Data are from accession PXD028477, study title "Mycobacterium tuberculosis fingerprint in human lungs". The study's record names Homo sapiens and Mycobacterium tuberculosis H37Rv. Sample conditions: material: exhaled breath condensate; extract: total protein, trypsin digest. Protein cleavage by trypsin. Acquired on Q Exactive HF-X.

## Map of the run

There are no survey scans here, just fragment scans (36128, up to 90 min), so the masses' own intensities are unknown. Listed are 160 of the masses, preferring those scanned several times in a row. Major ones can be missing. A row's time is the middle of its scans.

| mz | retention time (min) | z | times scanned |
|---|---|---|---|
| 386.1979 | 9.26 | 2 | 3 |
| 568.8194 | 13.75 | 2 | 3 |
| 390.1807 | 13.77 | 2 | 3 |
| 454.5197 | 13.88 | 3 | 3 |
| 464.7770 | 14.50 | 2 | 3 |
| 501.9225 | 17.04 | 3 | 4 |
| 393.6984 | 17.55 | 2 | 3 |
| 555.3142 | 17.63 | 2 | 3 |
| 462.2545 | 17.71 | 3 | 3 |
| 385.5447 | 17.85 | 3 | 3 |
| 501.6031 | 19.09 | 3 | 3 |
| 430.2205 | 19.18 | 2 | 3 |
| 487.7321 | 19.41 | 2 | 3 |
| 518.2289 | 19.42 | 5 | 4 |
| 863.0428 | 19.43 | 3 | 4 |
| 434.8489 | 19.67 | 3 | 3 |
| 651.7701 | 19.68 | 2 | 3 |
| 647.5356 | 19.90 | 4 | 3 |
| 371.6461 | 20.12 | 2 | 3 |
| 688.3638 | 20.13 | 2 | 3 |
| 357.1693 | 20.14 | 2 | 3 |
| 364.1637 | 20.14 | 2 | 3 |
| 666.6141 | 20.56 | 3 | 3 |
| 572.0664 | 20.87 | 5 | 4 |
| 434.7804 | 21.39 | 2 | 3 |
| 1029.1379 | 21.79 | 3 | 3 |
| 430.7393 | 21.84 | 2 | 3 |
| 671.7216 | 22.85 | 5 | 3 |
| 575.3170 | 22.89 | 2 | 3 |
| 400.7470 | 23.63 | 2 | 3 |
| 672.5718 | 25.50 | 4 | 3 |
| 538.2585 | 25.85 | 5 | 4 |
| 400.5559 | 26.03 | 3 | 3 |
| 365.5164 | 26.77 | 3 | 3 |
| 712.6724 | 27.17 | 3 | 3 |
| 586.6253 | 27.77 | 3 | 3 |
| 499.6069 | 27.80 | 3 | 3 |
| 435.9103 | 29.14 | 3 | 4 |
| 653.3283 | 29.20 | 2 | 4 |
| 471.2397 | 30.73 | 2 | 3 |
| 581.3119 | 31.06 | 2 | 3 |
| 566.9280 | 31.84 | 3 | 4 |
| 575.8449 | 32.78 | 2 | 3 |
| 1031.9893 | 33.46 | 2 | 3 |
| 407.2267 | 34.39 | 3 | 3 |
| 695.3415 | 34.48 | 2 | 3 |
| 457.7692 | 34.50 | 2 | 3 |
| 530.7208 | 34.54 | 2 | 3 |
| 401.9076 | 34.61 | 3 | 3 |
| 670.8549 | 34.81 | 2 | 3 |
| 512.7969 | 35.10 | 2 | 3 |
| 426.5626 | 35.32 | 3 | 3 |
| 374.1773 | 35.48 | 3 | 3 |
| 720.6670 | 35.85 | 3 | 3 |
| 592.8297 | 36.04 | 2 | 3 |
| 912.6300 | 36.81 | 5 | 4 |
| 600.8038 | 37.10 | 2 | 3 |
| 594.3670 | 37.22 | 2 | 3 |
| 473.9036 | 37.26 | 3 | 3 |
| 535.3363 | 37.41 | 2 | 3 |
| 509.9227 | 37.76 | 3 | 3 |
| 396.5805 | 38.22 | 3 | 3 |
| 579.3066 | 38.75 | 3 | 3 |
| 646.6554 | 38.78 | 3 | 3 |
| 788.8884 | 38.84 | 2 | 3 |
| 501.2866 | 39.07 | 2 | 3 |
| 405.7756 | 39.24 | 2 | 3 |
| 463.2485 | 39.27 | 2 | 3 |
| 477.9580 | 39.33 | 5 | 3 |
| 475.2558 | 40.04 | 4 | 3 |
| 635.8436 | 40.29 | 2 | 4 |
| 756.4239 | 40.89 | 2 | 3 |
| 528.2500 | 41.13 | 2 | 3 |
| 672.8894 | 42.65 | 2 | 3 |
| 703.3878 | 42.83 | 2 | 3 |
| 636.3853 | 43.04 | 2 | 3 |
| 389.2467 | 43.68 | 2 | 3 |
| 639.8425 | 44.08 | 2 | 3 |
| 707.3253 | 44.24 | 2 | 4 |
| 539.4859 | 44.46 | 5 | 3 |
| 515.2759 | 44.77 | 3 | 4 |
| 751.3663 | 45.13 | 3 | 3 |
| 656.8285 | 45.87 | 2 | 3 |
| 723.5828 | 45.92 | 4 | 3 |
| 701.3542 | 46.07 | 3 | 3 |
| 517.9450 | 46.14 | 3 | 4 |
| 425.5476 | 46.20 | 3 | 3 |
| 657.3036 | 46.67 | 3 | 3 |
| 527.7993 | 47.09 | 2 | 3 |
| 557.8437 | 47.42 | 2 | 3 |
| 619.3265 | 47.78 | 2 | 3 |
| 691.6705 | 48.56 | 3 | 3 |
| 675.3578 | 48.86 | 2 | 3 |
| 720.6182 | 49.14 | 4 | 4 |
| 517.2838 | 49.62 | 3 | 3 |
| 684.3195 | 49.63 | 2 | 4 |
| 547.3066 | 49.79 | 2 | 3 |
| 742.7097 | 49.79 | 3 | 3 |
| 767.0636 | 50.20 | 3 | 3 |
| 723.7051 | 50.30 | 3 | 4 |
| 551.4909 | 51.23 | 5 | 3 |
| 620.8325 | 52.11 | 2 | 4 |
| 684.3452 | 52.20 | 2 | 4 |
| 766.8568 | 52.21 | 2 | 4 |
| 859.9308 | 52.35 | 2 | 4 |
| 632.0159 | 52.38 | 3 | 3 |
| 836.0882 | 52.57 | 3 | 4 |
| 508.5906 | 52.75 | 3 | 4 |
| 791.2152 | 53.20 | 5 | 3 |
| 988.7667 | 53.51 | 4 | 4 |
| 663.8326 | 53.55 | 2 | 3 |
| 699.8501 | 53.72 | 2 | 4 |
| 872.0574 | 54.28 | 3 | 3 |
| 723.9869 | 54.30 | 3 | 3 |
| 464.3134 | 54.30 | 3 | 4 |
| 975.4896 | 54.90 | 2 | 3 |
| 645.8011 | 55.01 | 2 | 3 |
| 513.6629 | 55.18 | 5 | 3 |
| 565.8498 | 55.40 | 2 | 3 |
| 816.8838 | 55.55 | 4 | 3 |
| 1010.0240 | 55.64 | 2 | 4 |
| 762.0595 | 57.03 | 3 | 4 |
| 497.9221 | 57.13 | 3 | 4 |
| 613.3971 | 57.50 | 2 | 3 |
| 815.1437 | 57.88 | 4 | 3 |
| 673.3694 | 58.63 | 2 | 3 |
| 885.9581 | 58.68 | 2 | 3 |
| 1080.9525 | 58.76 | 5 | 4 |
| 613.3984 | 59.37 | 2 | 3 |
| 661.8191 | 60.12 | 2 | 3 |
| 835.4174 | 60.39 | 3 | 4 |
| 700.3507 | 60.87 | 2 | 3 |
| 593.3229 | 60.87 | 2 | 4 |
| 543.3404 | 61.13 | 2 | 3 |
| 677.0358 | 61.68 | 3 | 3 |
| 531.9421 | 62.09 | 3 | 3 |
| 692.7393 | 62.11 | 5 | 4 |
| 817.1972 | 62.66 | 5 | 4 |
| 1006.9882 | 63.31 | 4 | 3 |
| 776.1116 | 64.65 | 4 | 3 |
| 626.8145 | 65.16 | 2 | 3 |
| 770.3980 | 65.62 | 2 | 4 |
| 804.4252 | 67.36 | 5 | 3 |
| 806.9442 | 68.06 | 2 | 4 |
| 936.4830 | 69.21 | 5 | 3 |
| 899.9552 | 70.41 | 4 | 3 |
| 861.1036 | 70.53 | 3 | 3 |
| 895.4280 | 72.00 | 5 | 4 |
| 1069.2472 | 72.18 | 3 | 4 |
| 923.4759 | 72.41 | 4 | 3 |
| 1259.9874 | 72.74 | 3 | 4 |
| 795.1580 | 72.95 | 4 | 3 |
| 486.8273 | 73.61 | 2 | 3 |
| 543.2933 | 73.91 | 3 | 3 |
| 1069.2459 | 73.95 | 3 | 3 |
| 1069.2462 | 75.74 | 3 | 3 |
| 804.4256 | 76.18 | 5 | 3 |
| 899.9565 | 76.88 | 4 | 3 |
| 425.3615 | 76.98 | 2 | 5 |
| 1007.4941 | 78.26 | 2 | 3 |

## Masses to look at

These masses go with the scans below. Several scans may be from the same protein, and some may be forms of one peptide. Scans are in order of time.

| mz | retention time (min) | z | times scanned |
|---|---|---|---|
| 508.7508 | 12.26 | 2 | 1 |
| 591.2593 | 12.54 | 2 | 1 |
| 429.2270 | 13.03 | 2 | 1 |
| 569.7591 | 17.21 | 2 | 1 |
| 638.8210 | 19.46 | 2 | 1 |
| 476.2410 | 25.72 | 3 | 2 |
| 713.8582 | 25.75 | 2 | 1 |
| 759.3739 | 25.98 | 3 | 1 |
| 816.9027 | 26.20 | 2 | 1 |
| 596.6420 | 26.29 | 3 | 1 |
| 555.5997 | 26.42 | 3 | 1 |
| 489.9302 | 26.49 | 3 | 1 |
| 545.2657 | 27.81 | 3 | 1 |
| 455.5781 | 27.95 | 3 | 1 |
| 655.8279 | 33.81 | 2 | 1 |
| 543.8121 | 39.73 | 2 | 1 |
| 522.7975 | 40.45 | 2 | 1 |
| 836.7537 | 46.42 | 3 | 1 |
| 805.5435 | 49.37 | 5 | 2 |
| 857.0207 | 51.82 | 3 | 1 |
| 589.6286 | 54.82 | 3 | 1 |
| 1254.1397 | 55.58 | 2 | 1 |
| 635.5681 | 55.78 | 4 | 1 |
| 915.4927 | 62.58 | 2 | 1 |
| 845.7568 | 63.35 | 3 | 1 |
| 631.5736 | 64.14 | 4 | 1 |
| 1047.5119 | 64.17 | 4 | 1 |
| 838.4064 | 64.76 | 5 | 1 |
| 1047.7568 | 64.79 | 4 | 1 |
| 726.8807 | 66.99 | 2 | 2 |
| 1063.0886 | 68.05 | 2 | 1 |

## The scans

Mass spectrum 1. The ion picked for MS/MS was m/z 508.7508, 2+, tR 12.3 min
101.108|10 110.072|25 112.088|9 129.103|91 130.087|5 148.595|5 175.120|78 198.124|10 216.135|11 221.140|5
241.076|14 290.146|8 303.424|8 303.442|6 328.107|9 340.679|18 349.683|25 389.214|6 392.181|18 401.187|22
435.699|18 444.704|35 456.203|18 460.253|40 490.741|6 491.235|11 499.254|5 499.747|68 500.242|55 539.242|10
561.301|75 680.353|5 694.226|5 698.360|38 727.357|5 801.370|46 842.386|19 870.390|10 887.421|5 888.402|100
Best hit: KSCHTAVDR (secure, 99%)
What each peak is:
a1	101.108
immonium H	110.072
immonium R-NH3	112.088
y1	175.120
b2-H2O	198.124
b2	216.135
internal-CH	241.076
y2	290.146
internal-SCH	328.107
y6-H2O^2	340.679
y6^2	349.683
y3	389.214
y7-H2O^2	392.181
y7^2	401.187
y8-H2O^2	435.699
y8^2	444.704
b4	456.203
y4	460.253
p-H2O^2	499.747
p-NH3^2	500.242
b5-H2O	539.242
y5	561.301
y6-H2O	680.353
y6	698.360
b7	727.357
y7	801.370
b8	842.386
y8-H2O	870.390
y8	888.402

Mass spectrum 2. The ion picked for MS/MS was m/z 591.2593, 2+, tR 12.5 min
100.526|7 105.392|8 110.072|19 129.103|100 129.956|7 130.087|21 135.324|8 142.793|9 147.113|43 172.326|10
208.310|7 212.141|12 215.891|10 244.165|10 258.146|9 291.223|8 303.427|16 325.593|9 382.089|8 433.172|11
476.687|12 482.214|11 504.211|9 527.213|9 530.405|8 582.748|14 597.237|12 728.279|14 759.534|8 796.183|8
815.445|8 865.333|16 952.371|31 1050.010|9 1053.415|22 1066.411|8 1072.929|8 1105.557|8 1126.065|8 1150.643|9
Best hit: KTSHMDC(cys)IK (probable, 85%)
What each peak is:
immonium H	110.072
y1-H2O	129.103
y1-NH3	130.087
y1	147.113
b2-H2O	212.141
y6^2	433.172
y7^2	476.687
y3	482.214
y8^2	527.213
p-NH3^2	582.748
y4	597.237
y5	728.279
y6	865.333
y7	952.371
y8	1053.415

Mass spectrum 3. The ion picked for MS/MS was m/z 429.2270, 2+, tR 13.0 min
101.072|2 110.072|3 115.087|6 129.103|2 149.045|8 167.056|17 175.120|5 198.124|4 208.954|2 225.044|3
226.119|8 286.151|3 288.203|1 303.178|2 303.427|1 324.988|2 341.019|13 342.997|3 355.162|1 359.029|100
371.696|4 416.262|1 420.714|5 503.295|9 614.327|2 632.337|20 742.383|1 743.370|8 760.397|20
Best hit: PQESIQR (secure, 99%)
What each peak is:
immonium Q	101.072
y1	175.120
a2	198.124
b2	226.119
y2-NH3	286.151
y2	303.178
b3	355.162
y6-H2O^2	371.696
y3	416.262
p-NH3^2	420.714
y4	503.295
y5-H2O	614.327
y5	632.337
y6-H2O	742.383
y6-NH3	743.370
y6	760.397

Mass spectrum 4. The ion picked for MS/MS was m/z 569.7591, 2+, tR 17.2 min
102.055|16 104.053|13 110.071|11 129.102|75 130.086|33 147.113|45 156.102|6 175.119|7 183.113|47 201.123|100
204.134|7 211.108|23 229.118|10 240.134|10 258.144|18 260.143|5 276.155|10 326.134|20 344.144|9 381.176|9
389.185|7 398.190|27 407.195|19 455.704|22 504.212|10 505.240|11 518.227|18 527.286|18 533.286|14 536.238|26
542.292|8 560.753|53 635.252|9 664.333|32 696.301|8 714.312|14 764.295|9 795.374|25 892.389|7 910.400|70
Best hit: EVDMKEMEK (secure, 99%)
What each peak is:
a1	102.055
immonium M	104.053
y1-H2O	129.102
y1-NH3	130.086
y1	147.113
a2	201.123
b2-H2O	211.108
b2	229.118
y2-H2O	258.144
internal-MK	260.143
y2	276.155
b3-H2O	326.134
b3	344.144
y3-H2O	389.185
y6^2	398.190
y3	407.195
y7^2	455.704
internal-DMKE	504.212
y8^2	505.240
y4-H2O	518.227
y4	536.238
p-H2O^2	560.753
y5	664.333
b6-H2O	714.312
y6	795.374
y7-H2O	892.389
y7	910.400

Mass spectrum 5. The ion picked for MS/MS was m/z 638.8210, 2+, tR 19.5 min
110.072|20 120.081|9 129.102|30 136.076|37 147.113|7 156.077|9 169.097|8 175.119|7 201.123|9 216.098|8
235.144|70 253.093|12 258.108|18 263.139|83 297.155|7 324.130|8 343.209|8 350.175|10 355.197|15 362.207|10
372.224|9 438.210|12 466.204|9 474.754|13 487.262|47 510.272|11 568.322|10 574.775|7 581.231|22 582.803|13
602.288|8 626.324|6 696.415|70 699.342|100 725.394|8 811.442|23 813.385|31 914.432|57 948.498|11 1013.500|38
Best hit: AADAHDPARPGAK (secure, 99%)
What each peak is:
immonium H	110.072
y1-H2O	129.102
y1	147.113
y2-NH3	201.123
b3	258.108
internal-DAH	324.130
y4-NH3	355.197
y4	372.224
a5	438.210
b5	466.204
y9^2	474.754
y10^2	510.272
b6	581.231
y7	696.415
y8	811.442
y9	948.498

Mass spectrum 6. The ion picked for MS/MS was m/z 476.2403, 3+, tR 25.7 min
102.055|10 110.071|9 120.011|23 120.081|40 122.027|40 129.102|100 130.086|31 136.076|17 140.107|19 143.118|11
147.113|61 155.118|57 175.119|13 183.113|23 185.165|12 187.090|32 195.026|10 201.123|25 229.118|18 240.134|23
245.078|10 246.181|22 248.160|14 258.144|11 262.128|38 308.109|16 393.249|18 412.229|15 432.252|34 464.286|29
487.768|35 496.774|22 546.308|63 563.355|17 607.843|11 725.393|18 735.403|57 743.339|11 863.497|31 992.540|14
Best hit: C(cys)LVEKGDVAFVK (probable, 90%)
What each peak is:
immonium E	102.055
immonium F	120.081
y1-H2O	129.102
y1-NH3	130.086
y1	147.113
a1	195.026
internal-VE-CO	201.123
internal-VE	229.118
internal-EK-H2O	240.134
y2	246.181
internal-EK	258.144
a2	308.109
y3	393.249
y8^2	432.252
y4	464.286
y9-H2O^2	487.768
y9^2	496.774
y10^2	546.308
y5	563.355
y7	735.403
y8	863.497
y9	992.540

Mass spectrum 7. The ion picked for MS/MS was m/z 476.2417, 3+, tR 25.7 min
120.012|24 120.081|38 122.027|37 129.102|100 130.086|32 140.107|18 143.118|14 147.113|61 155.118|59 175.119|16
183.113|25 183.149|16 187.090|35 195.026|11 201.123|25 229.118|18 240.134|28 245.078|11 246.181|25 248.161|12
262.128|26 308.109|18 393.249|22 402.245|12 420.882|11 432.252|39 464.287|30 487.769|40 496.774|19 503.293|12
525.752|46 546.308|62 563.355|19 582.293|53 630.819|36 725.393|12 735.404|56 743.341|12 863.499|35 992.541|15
The same precursor as scan 6 and at about the same time. The peaks in common include scan 6's y4, y5, y7, y8, y8^2, y9, y9^2 and y10^2.
Best hit: C(cys)LVEKGDVAFVK (probable, 90%)
What each peak is:
immonium F	120.081
y1-H2O	129.102
y1-NH3	130.086
y1	147.113
a1	195.026
internal-VE-CO	201.123
internal-VE	229.118
y2	246.181
a2	308.109
y3	393.249
y8^2	432.252
y4	464.287
y9-H2O^2	487.769
y9^2	496.774
y10^2	546.308
y5	563.355
y7	735.404
y8	863.499
y9	992.541

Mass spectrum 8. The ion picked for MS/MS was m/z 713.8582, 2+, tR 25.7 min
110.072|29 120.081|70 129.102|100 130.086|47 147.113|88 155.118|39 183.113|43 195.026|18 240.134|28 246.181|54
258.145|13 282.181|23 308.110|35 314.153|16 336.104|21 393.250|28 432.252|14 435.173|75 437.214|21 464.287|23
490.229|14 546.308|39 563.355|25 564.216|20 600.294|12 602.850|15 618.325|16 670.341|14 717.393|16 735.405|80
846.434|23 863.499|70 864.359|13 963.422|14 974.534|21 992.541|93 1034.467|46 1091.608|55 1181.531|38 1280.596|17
The same neutral mass as scan 7, at another charge and at about the same time. The peaks in common include scan 7's y3, y4, y5, y7, y8, y8^2, y9 and y10^2.
Best hit: C(cys)LVEKGDVAFVK (probable, 90%)
What each peak is:
immonium F	120.081
y1-H2O	129.102
y1-NH3	130.086
y1	147.113
a1	195.026
internal-EK-H2O	240.134
y2	246.181
internal-EK	258.145
a2	308.110
b2	336.104
y3	393.250
y8^2	432.252
b3	435.173
y4	464.287
y10^2	546.308
y5	563.355
b4	564.216
y11^2	602.850
y7-H2O	717.393
y7	735.405
y8	863.499
b7	864.359
b8	963.422
y9-H2O	974.534
y9	992.541
b9	1034.467
y10	1091.608
b10	1181.531
b11	1280.596

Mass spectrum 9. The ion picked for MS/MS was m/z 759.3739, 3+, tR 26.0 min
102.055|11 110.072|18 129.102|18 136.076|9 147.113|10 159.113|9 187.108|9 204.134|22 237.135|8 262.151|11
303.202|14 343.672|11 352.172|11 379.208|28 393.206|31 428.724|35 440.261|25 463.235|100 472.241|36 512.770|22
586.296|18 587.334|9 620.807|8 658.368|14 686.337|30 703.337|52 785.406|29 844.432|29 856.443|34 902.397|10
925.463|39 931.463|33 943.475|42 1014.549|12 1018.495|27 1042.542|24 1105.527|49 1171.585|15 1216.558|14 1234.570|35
Best hit: RHTFSGVASVESSSGEAFHVGK (secure, 99%)
What each peak is:
immonium E	102.055
immonium H	110.072
y1-H2O	129.102
y1	147.113
y2-NH3	187.108
y2	204.134
internal-HV	237.135
y3	303.202
b6^2	343.672
b7^2	393.206
b8^2	428.724
y4	440.261
b9-H2O^2	463.235
b9^2	472.241
b10-H2O^2	512.770
b11^2	586.296
y5	587.334
b12-H2O^2	620.807
y6	658.368
b6	686.337
b7	785.406
y8	844.432
b8	856.443
b9-H2O	925.463
y9	931.463
b9	943.475
a10	1014.549
y10	1018.495
b10	1042.542
y11	1105.527
b11	1171.585
y12-H2O	1216.558
y12	1234.570

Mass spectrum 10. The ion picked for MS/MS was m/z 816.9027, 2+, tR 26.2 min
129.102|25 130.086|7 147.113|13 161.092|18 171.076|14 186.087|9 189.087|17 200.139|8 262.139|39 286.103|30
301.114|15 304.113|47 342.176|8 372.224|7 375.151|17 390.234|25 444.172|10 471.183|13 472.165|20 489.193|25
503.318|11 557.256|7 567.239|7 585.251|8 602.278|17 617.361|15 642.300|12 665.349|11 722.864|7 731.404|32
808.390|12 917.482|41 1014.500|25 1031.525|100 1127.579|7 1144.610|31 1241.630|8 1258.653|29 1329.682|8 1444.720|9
Best hit: TSDANINWNNLKDK (secure, 99%)
What each peak is:
y1-H2O	129.102
y1-NH3	130.086
y1	147.113
a2	161.092
b2-H2O	171.076
internal-AN	186.087
b2	189.087
y2	262.139
b3-H2O	286.103
internal-DAN	301.114
b3	304.113
internal-NIN	342.176
y3-H2O	372.224
b4	375.151
y3	390.234
b5-H2O	471.183
b5-NH3	472.165
b5	489.193
y4	503.318
b6-NH3	585.251
b6	602.278
y5	617.361
y11^2	665.349
y12^2	722.864
y6	731.404
p-NH3^2	808.390
y7	917.482
y8-NH3	1014.500
y8	1031.525
y9-NH3	1127.579
y9	1144.610
y10-NH3	1241.630
y10	1258.653
y11	1329.682
y12	1444.720

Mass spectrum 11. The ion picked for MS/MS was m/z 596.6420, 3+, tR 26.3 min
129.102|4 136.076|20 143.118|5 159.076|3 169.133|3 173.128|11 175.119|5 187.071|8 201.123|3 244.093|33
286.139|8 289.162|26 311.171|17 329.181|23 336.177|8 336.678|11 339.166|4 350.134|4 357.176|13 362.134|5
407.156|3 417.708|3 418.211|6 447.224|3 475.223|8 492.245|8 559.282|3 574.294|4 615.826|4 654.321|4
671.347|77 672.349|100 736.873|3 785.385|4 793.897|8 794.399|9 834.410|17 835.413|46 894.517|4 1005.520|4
Best hit: SLNNQIESIRSPEGSR at M+1 (uncertain, 40%); SLNNQIESLRSPEGSR at M+1 (uncertain, 40%)
I/L variants: identical fragment masses.
What each peak is for the leading candidate:
a2	173.128
y1	175.119
b2	201.123
y10^2	559.282
y11^2	615.826
y12-NH3^2	671.347
y13^2	736.873
y14-NH3^2	785.385
y14^2	793.897
y14^2 13C	794.399

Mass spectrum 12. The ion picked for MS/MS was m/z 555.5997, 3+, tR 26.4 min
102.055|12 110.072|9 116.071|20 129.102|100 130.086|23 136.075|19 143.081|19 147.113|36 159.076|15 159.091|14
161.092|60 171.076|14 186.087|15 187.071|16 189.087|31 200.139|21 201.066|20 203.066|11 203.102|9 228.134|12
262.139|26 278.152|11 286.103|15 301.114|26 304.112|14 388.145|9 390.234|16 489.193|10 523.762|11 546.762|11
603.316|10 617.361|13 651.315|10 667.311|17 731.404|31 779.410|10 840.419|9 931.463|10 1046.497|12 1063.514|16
Compared with scan 10, this peptide measures about 31.99 Da heavier. Recurring here: that scan's b2, b3, b5, y1, y2, y3, y5 and y6. Moved by the same mass: scan 10's y8 to 1063.514.
Best hit: TSDANINW(diox)NNLKDK (probable, 90%)
What each peak is:
y1-H2O	129.102
y1-NH3	130.086
y1	147.113
internal-DA-CO	159.076
immonium W	159.091
a2	161.092
b2-H2O	171.076
internal-AN	186.087
internal-DA	187.071
b2	189.087
internal-NI-CO	200.139
internal-SD	203.066
internal-NI	228.134
y2	262.139
b3-H2O	286.103
internal-DAN	301.114
b3	304.112
internal-SDAN	388.145
y3	390.234
b5	489.193
y5	617.361
y6	731.404
y7-H2O	931.463
y8-NH3	1046.497
y8	1063.514

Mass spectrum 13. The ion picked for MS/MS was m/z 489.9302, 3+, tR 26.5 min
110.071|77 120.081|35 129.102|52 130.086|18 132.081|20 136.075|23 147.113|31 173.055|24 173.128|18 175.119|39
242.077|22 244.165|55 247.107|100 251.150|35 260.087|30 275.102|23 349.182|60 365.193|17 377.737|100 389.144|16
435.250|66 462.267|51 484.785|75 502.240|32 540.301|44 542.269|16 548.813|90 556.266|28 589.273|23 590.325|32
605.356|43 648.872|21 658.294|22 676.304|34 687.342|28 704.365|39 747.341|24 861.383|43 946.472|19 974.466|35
Best hit: NPNQPFYILHPK (probable, 90%)
What each peak is:
immonium H	110.071
immonium F	120.081
y1-H2O	129.102
y1-NH3	130.086
immonium Y	136.075
y1	147.113
y2	244.165
internal-PNQPFY	747.341
b7	861.383
a8	946.472
b8	974.466

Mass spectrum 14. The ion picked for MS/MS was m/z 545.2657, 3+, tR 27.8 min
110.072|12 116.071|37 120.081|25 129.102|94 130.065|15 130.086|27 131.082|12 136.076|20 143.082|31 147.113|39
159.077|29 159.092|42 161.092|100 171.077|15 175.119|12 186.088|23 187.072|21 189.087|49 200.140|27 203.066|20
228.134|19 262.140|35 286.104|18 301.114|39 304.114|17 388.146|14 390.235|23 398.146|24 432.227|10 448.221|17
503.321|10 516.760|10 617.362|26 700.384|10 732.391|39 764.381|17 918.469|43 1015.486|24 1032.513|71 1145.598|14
Compared with scan 10, this peptide measures about 0.98 Da heavier. Shared peaks include that scan's b2, b3, y1, y2, y3, y4 and y5. Shifted by that mass: that scan's y6 to 732.391, y7 to 918.469, y8 to 1032.513, y9 to 1145.598.
Best hit: TSDANINWN(deam)NLKDK (probable, 95%)
What each peak is:
y1-H2O	129.102
y1-NH3	130.086
y1	147.113
internal-DA-CO	159.077
immonium W	159.092
a2	161.092
b2-H2O	171.077
internal-AN	186.088
internal-DA	187.072
b2	189.087
internal-NI-CO	200.140
internal-SD	203.066
internal-NI	228.134
y2	262.140
b3-H2O	286.104
internal-DAN	301.114
b3	304.114
internal-SDAN	388.146
y3	390.235
y4	503.321
y8^2	516.760
y5	617.362
y6	732.391
y7	918.469
y8-NH3	1015.486
y8	1032.513
y9	1145.598

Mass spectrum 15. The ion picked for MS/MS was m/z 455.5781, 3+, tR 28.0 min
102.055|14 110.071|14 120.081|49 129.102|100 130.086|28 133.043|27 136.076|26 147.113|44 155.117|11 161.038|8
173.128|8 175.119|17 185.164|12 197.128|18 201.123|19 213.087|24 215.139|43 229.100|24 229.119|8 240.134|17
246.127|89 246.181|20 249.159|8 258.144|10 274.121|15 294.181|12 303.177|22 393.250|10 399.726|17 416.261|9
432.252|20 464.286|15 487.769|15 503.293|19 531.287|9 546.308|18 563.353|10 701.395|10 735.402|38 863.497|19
Relative to scan 6, this peptide measures about 61.99 Da lighter. Recurring here: scan 6's y2, y3, y4, y5, y7, y8, y8^2 and y10^2.
Best hit: C(cam)LVEKGDVAFVK (secure, 99%)
What each peak is:
immonium E	102.055
immonium F	120.081
y1-H2O	129.102
y1-NH3	130.086
a1	133.043
y1	147.113
y3^2	197.128
internal-VE-CO	201.123
internal-VE	229.119
internal-EK-H2O	240.134
a2	246.127
y2	246.181
internal-EK	258.144
b2	274.121
y3	393.250
y8^2	432.252
y4	464.286
y9-H2O^2	487.769
y10^2	546.308
y5	563.353
y7	735.402
y8	863.497

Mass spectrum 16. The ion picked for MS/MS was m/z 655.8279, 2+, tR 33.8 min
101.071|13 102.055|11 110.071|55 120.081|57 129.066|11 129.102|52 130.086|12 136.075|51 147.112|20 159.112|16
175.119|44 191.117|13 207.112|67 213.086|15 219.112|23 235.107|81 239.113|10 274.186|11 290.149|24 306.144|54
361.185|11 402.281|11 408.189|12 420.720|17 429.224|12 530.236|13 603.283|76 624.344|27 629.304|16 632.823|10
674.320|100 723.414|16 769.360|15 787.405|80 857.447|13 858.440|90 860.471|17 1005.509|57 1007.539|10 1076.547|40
Best hit: AYAFALAGNQER (secure, 99%)
What each peak is:
immonium Q	101.071
immonium E	102.055
immonium F	120.081
internal-AG	129.066
immonium Y	136.075
y1	175.119
internal-AF-CO	191.117
a2	207.112
internal-AF	219.112
b2	235.107
internal-AFA	290.149
b3	306.144
y8-H2O^2	420.720
y5	603.283
y6	674.320
y7	787.405
y8	858.440
y9	1005.509
y10	1076.547

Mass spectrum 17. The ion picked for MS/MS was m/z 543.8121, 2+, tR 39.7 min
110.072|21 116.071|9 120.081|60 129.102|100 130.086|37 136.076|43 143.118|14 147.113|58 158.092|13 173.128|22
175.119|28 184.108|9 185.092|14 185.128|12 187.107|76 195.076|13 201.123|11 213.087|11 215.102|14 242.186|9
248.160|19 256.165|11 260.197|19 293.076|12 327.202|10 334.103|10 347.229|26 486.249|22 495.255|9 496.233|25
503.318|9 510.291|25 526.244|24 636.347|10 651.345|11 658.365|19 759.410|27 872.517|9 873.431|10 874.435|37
Best hit: DVNAAIAAIKT (uncertain, 45%)
What each peak is:
a2	187.107
b2	215.102
y2	248.160
y5	503.318
y9	872.517

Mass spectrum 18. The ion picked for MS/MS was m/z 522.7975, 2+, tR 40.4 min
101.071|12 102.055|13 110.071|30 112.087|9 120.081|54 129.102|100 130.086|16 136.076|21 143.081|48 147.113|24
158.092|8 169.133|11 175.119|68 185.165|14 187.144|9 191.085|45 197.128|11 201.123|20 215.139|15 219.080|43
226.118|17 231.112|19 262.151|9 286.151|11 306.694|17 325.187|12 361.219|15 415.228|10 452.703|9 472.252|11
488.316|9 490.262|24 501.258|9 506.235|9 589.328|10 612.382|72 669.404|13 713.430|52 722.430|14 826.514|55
Best hit: SMITPNILR (secure, 99%)
What each peak is:
immonium R-NH3	112.087
y1-NH3	158.092
y1	175.119
a2	191.085
b2	219.080
y5^2	306.694
internal-PNI	325.187
y5	612.382
y6	713.430
y7	826.514

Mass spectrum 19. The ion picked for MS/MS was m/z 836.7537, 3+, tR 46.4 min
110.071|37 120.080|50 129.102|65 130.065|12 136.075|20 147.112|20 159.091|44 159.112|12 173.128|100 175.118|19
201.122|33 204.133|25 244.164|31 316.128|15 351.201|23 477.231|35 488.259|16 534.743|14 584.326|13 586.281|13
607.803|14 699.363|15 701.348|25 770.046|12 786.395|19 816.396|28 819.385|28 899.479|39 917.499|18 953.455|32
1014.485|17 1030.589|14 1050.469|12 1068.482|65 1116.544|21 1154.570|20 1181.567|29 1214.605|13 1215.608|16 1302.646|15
Best hit: TVGGKEDVIWELLN(deam)HAQEHFGK (secure, 99%)
What each peak is:
immonium H	110.071
immonium F	120.080
y1-H2O	129.102
y1	147.112
immonium W	159.091
a2	173.128
b2	201.122
y2	204.133
internal-WE	316.128
y3	351.201
y8^2	477.231
y4	488.259
y9^2	534.743
b11^2	607.803
y20^3	770.046
b8	786.395
y7	816.396
b9	899.479
y8	953.455
y9-H2O	1050.469
y9	1068.482
y20^2	1154.570
y10	1181.567
b11	1214.605
b11 13C	1215.608

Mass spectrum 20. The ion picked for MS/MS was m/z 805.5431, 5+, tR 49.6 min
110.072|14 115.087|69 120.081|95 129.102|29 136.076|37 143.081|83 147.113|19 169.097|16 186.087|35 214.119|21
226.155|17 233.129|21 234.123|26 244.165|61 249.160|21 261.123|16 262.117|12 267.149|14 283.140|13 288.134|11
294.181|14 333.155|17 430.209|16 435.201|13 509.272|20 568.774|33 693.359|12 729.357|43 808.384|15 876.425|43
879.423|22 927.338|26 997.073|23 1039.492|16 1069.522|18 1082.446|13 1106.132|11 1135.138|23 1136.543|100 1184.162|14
Best hit: no reliable match

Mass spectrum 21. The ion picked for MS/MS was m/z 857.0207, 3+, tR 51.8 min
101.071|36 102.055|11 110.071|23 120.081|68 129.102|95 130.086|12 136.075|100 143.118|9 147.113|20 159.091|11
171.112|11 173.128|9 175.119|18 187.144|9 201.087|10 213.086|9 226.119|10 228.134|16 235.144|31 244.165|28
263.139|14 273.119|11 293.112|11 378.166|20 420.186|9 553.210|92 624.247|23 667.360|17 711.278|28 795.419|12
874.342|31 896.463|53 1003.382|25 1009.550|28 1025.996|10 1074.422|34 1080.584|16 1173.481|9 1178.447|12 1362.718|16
Best hit: VYDYYETDEFAVAEYSAPC(cys)SK (probable, 85%)
What each peak is:
immonium E	102.055
immonium F	120.081
y1-H2O	129.102
y1-NH3	130.086
immonium Y	136.075
internal-AV-CO	143.118
y1	147.113
internal-AV	171.112
internal-AE	201.087
a2	235.144
b2	263.139
internal-YE	293.112
b3	378.166
y4	553.210
y5	624.247
y6	711.278
y7	874.342
y8	1003.382
y9	1074.422
y10	1173.481
b9	1178.447

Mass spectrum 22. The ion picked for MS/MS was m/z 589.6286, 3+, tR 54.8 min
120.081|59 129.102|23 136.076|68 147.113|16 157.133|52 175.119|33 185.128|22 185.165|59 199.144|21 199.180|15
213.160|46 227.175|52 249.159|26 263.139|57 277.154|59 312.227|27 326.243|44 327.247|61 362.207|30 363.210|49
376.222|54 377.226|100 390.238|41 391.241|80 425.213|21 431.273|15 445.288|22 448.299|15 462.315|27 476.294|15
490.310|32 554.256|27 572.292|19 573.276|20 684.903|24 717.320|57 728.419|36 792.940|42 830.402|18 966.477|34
Best hit: AKDAFLGSFLYEYSR (probable, 90%)
What each peak is:
immonium F	120.081
immonium Y	136.076
y1	175.119
y3	425.213
y4	554.256
y5	717.320
y6	830.402

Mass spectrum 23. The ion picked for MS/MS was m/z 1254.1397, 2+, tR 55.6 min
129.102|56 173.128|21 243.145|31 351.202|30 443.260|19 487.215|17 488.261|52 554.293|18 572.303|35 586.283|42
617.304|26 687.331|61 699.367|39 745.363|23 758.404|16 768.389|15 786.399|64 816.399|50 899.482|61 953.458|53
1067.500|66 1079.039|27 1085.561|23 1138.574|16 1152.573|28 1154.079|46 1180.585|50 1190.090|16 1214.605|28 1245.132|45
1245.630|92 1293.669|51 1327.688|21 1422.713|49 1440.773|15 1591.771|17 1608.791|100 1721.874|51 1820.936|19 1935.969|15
Compared with scan 19, the neutral mass is about 0.97 Da lighter. Recurring here: scan 19's b8, b9, b11, y3, y4, y7 and y8. Shifted by that mass, divided by the ion's charge: that scan's y9 to 1067.500, y10 to 1180.585, y20^2 to 1154.079.
Best hit: TVGGKEDVIWELLNHAQEHFGK (secure, 99%)
What each peak is:
y1-H2O	129.102
a2	173.128
internal-GGK	243.145
y3	351.202
b5	443.260
y4	488.261
b6-H2O	554.293
b6	572.303
y5	617.304
b7	687.331
y6	745.363
a8	758.404
b8-H2O	768.389
b8	786.399
y7	816.399
b9	899.482
y8	953.458
y9	1067.500
b19^2	1079.039
b10	1085.561
b20^2	1152.573
y20^2	1154.079
y10	1180.585
b11	1214.605
p-H2O^2	1245.132
p-NH3^2	1245.630
y11	1293.669
b12	1327.688
y12	1422.713
b13	1440.773
y13-NH3	1591.771
y13	1608.791
y14	1721.874
y15	1820.936
y16	1935.969

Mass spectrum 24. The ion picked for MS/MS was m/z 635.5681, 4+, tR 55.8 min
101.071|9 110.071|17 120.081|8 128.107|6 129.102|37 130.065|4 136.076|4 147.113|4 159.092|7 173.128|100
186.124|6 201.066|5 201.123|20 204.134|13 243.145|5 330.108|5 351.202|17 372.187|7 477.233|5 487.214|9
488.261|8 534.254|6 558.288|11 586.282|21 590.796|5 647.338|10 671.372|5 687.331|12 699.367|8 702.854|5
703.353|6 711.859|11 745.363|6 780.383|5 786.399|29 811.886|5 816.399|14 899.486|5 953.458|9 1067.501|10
Compared with scan 23, this peptide measures about 31.98 Da heavier. The peaks in common include that scan's b8, b9, y3, y4, y6, y7, y8 and y9.
Best hit: TVGGKEDVIW(diox)ELLNHAQEHFGK (probable, 90%)
What each peak is:
immonium Q	101.071
immonium H	110.071
immonium F	120.081
y1-H2O	129.102
y1	147.113
immonium W	159.092
a2	173.128
y2-H2O	186.124
b2	201.123
y2	204.134
internal-GGK	243.145
y3	351.202
internal-GGKE	372.187
y8^2	477.233
y4	488.261
y9^2	534.254
y10^2	590.796
y11^2	647.338
b7	687.331
y12-H2O^2	702.854
y12-NH3^2	703.353
y12^2	711.859
y6	745.363
y20^3	780.383
b8	786.399
y13-H2O^2	811.886
y7	816.399
b9	899.486
y8	953.458
y9	1067.501

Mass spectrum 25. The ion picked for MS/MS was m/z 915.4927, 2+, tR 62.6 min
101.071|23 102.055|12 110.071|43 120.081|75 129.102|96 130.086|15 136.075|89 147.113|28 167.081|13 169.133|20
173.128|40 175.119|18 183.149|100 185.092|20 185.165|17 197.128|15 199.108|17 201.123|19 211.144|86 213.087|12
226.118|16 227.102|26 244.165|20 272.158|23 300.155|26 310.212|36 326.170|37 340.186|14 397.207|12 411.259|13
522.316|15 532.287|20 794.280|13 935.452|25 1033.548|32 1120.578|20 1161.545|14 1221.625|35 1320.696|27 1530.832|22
Best hit: (fo)-TGIPIVTSPYQIHFTK (outside chance, 35%); T(fo)GIPIVTSPYQIHFTK (outside chance, 30%)
Same sequence; the site is what is uncertain.
What each peak is for the leading candidate:
immonium Q	101.071
a1	102.055
immonium H	110.071
immonium F	120.081
y1-H2O	129.102
y1-NH3	130.086
immonium Y	136.075
y1	147.113
a3	272.158
b3	300.155
internal-PIV	310.212
b4	397.207
internal-PIVT	411.259
y4	532.287
y8	1033.548
y9	1120.578
y10	1221.625
y11	1320.696
y13	1530.832

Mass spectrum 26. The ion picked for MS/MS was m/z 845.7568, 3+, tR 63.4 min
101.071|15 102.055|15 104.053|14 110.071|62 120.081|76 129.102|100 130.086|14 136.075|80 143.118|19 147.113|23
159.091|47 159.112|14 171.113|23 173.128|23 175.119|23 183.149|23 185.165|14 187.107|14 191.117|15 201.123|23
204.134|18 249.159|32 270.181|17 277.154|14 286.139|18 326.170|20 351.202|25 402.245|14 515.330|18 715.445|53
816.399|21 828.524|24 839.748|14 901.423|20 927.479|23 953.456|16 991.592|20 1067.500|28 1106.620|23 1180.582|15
Best hit: (fo)-TVGGKEDVIWELLNHAQEHFGK (outside chance, 15%); TVGGK(fo)EDVIWELLNHAQEHFGK (outside chance, 10%)
Same sequence; the site is what is uncertain.
What each peak is for the leading candidate:
immonium Q	101.071
a1	102.055
immonium H	110.071
immonium F	120.081
y1-H2O	129.102
y1-NH3	130.086
y1	147.113
immonium W	159.091
y2-NH3	187.107
a2	201.123
y2	204.134
b3	286.139
y3	351.202
y7	816.399
p-H2O^3	839.748
b9	927.479
y8	953.456
y9	1067.500
y10	1180.582

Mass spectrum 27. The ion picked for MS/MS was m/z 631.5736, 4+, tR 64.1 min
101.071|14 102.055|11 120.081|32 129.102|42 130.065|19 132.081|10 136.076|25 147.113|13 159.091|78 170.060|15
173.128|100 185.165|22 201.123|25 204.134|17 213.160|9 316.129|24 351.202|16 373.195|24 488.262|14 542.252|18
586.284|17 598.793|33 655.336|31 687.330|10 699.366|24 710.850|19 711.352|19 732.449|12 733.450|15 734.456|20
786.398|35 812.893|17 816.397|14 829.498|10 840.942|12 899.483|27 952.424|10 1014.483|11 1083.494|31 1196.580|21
Compared with scan 23, this peptide measures about 16.00 Da heavier. The peaks in common include scan 23's b7, b8, b9, y3, y4 and y7. Moved by the same mass: that scan's y9 to 1083.494, y10 to 1196.580.
Best hit: TVGGKEDVIWELLNH(ox)AQEHFGK (favoured, 75%)
What each peak is:
immonium Q	101.071
immonium E	102.055
immonium F	120.081
y1-H2O	129.102
y1	147.113
immonium W	159.091
a2	173.128
internal-VI-CO	185.165
b2	201.123
y2	204.134
internal-VI	213.160
internal-WE	316.129
y3	351.202
y4	488.262
y9^2	542.252
y10^2	598.793
y11^2	655.336
b7	687.330
y12-H2O^2	710.850
y12-H2O^2 13C	711.352
b8	786.398
y13^2	812.893
y7	816.397
b9	899.483
y8-NH3	952.424
y9	1083.494
y10	1196.580

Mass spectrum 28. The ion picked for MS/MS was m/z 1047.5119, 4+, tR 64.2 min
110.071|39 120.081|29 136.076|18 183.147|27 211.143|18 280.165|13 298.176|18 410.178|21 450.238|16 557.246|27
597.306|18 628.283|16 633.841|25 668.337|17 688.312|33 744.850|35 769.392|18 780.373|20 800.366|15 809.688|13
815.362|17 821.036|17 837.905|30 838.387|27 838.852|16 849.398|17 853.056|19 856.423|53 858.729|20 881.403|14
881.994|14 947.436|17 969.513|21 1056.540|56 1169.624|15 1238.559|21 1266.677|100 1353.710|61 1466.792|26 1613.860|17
Best hit: ANSHFATAFYQHLADSKNNNDNIFLSPLSISTAFAMTK (secure, 99%)
What each peak is:
immonium H	110.071
immonium F	120.081
immonium Y	136.076
internal-PL	211.143
internal-LSP-H2O	280.165
internal-LSP	298.176
b4	410.178
y4	450.238
b5	557.246
y5	597.306
b6	628.283
y12^2	633.841
y6	668.337
b12^2	688.312
b13^2	744.850
y7	769.392
b14^2	780.373
b8	800.366
b22^3	821.036
y8	856.423
b23^3	858.729
b16^2	881.403
b9	947.436
y9	969.513
y10	1056.540
y11	1169.624
b11	1238.559
y12	1266.677
y13	1353.710
y14	1466.792
y15	1613.860

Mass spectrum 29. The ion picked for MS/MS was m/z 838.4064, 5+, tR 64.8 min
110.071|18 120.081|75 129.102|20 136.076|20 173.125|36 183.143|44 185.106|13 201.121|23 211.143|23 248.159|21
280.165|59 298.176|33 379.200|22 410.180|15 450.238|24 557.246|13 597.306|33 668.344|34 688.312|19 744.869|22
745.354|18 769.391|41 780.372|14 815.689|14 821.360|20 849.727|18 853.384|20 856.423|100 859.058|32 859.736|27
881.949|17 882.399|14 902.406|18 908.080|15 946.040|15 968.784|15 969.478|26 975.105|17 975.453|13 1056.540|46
Best hit: ANSHFATAFYQHLADSKNNNDN(deam)IFLSPLSISTAFAMTK (outside chance, 20%); ANSHFATAFYQHLADSKNNN(deam)DNIFLSPLSISTAFAMTK (outside chance, 20%); ANSHFATAFYQHLADSKN(deam)NNDNIFLSPLSISTAFAMTK (outside chance, 20%); ANSHFATAFYQHLADSKNN(deam)NDNIFLSPLSISTAFAMTK (outside chance, 20%)
Same sequence; the site is what is uncertain.
What each peak is for the leading candidate:
immonium H	110.071
immonium F	120.081
y1-H2O	129.102
immonium Y	136.076
internal-PL	211.143
y2	248.159
internal-LSP-H2O	280.165
internal-LSP	298.176
y3	379.200
b4	410.180
y4	450.238
b5	557.246
y5	597.306
y6	668.344
b12^2	688.312
y7	769.391
b14^2	780.372
b22^3	821.360
y8	856.423
b23^3	859.058
b24^3	908.080
y10	1056.540

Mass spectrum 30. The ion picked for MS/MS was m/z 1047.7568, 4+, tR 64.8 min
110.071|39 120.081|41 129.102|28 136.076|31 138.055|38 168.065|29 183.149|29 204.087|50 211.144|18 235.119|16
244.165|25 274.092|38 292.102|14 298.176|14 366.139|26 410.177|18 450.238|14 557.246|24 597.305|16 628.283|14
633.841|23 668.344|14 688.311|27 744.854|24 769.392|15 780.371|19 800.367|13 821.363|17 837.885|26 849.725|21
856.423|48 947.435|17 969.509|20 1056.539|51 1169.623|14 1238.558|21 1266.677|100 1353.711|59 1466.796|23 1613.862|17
Best hit: ANSHFATAFYQHLADSKNNN(deam)DNIFLSPLSISTAFAMTK (outside chance, 25%); ANSHFATAFYQHLADSKN(deam)NNDNIFLSPLSISTAFAMTK (outside chance, 25%); ANSHFATAFYQHLADSKNN(deam)NDNIFLSPLSISTAFAMTK (outside chance, 25%); ANSHFATAFYQHLADSKNNNDN(deam)IFLSPLSISTAFAMTK (outside chance, 15%)
Same sequence; the site is what is uncertain.
What each peak is for the leading candidate:
immonium H	110.071
immonium F	120.081
y1-H2O	129.102
immonium Y	136.076
internal-PL-CO	183.149
internal-PL	211.144
internal-LSP	298.176
b4	410.177
y4	450.238
b5	557.246
y5	597.305
b6	628.283
y12^2	633.841
y6	668.344
b12^2	688.311
b13^2	744.854
y7	769.392
b14^2	780.371
b8	800.367
b22^3	821.363
b15^2	837.885
y8	856.423
b9	947.435
y9	969.509
y10	1056.539
y11	1169.623
b11	1238.558
y12	1266.677
y13	1353.711
y14	1466.796
y15	1613.862

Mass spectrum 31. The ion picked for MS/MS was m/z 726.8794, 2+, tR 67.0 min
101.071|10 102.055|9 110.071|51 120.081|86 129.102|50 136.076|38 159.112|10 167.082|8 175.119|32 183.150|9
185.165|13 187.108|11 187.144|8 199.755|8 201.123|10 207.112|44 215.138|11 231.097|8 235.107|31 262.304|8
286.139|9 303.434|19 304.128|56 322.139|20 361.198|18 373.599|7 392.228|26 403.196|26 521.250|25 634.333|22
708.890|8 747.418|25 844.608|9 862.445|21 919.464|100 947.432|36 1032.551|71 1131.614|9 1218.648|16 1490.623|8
Best hit: SFSVLGDILGSAMR (secure, 99%)
What each peak is:
immonium F	120.081
internal-SV-CO	159.112
y1	175.119
internal-SV	187.108
a2	207.112
b2	235.107
internal-LGD	286.139
b3-H2O	304.128
b3	322.139
b4-H2O	403.196
y5	521.250
y6	634.333
y7	747.418
y8	862.445
y9	919.464
y10	1032.551
y11	1131.614
y12	1218.648

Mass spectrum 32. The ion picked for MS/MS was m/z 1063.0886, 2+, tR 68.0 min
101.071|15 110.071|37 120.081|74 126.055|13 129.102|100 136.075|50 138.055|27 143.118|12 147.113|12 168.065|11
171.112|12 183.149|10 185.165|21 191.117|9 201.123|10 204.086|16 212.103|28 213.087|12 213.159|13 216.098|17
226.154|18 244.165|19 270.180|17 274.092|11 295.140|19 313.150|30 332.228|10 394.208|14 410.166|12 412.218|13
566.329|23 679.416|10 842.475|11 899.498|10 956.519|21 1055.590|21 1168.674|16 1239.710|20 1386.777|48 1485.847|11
Best hit: VLDPNTVFALVNYISFKGK (secure, 99%)
What each peak is:
immonium F	120.081
y1-H2O	129.102
immonium Y	136.075
y1	147.113
a2	185.165
internal-TV	201.123
internal-PN	212.103
internal-DP	213.087
b2	213.159
internal-NT	216.098
internal-PNT-H2O	295.140
internal-PNT	313.150
y3	332.228
internal-PNTV	412.218
y5	566.329
y6	679.416
y7	842.475
y16^2	899.498
y8	956.519
y9	1055.590
y10	1168.674
y11	1239.710
y12	1386.777
y13	1485.847

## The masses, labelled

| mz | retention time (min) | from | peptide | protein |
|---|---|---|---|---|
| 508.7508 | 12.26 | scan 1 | KSCHTAVDR | - |
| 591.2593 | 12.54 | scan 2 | KTSHMDC(cys)IK | - |
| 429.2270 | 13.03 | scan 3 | PQESIQR | - |
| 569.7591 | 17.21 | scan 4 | EVDMKEMEK | - |
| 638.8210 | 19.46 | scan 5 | AADAHDPARPGAK | - |
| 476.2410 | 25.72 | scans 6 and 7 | C(cys)LVEKGDVAFVK | - |
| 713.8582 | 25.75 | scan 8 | C(cys)LVEKGDVAFVK | - |
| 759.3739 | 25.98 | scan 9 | RHTFSGVASVESSSGEAFHVGK | - |
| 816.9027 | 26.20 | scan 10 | TSDANINWNNLKDK | - |
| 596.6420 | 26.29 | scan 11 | SLNNQIESIRSPEGSR at M+1 (only a guess) | COL2A1, if the peptide is right |
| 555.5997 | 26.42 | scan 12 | TSDANINW(diox)NNLKDK | - |
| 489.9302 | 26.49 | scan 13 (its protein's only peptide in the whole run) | NPNQPFYILHPK | ST6GAL2 (rests on one peptide) |
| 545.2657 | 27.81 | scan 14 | TSDANINWN(deam)NLKDK | - |
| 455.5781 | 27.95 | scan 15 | C(cam)LVEKGDVAFVK | - |
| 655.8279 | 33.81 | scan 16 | AYAFALAGNQER | - |
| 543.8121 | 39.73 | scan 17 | DVNAAIAAIKT (only a guess) | TUBA4A, if the peptide is right |
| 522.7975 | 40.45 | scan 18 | SMITPNILR | - |
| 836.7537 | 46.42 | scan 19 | TVGGKEDVIWELLN(deam)HAQEHFGK | - |
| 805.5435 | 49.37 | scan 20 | unassigned | - |
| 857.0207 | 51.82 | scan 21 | VYDYYETDEFAVAEYSAPC(cys)SK | - |
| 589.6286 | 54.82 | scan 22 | AKDAFLGSFLYEYSR | - |
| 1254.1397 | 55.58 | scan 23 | TVGGKEDVIWELLNHAQEHFGK | - |
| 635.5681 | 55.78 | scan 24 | TVGGKEDVIW(diox)ELLNHAQEHFGK | - |
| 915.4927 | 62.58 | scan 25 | (fo)-TGIPIVTSPYQIHFTK (only a guess) | - |
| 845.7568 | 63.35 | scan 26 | (fo)-TVGGKEDVIWELLNHAQEHFGK (only a guess) | - |
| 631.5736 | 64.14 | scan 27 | TVGGKEDVIWELLNH(ox)AQEHFGK (uncertain) | - |
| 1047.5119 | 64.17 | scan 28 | ANSHFATAFYQHLADSKNNNDNIFLSPLSISTAFAMTK | - |
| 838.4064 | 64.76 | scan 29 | ANSHFATAFYQHLADSKNNNDN(deam)IFLSPLSISTAFAMTK (only a guess) | - |
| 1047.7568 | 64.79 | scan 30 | ANSHFATAFYQHLADSKNNN(deam)DNIFLSPLSISTAFAMTK (site uncertain) | - |
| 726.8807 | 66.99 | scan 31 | SFSVLGDILGSAMR | - |
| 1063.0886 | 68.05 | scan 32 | VLDPNTVFALVNYISFKGK | - |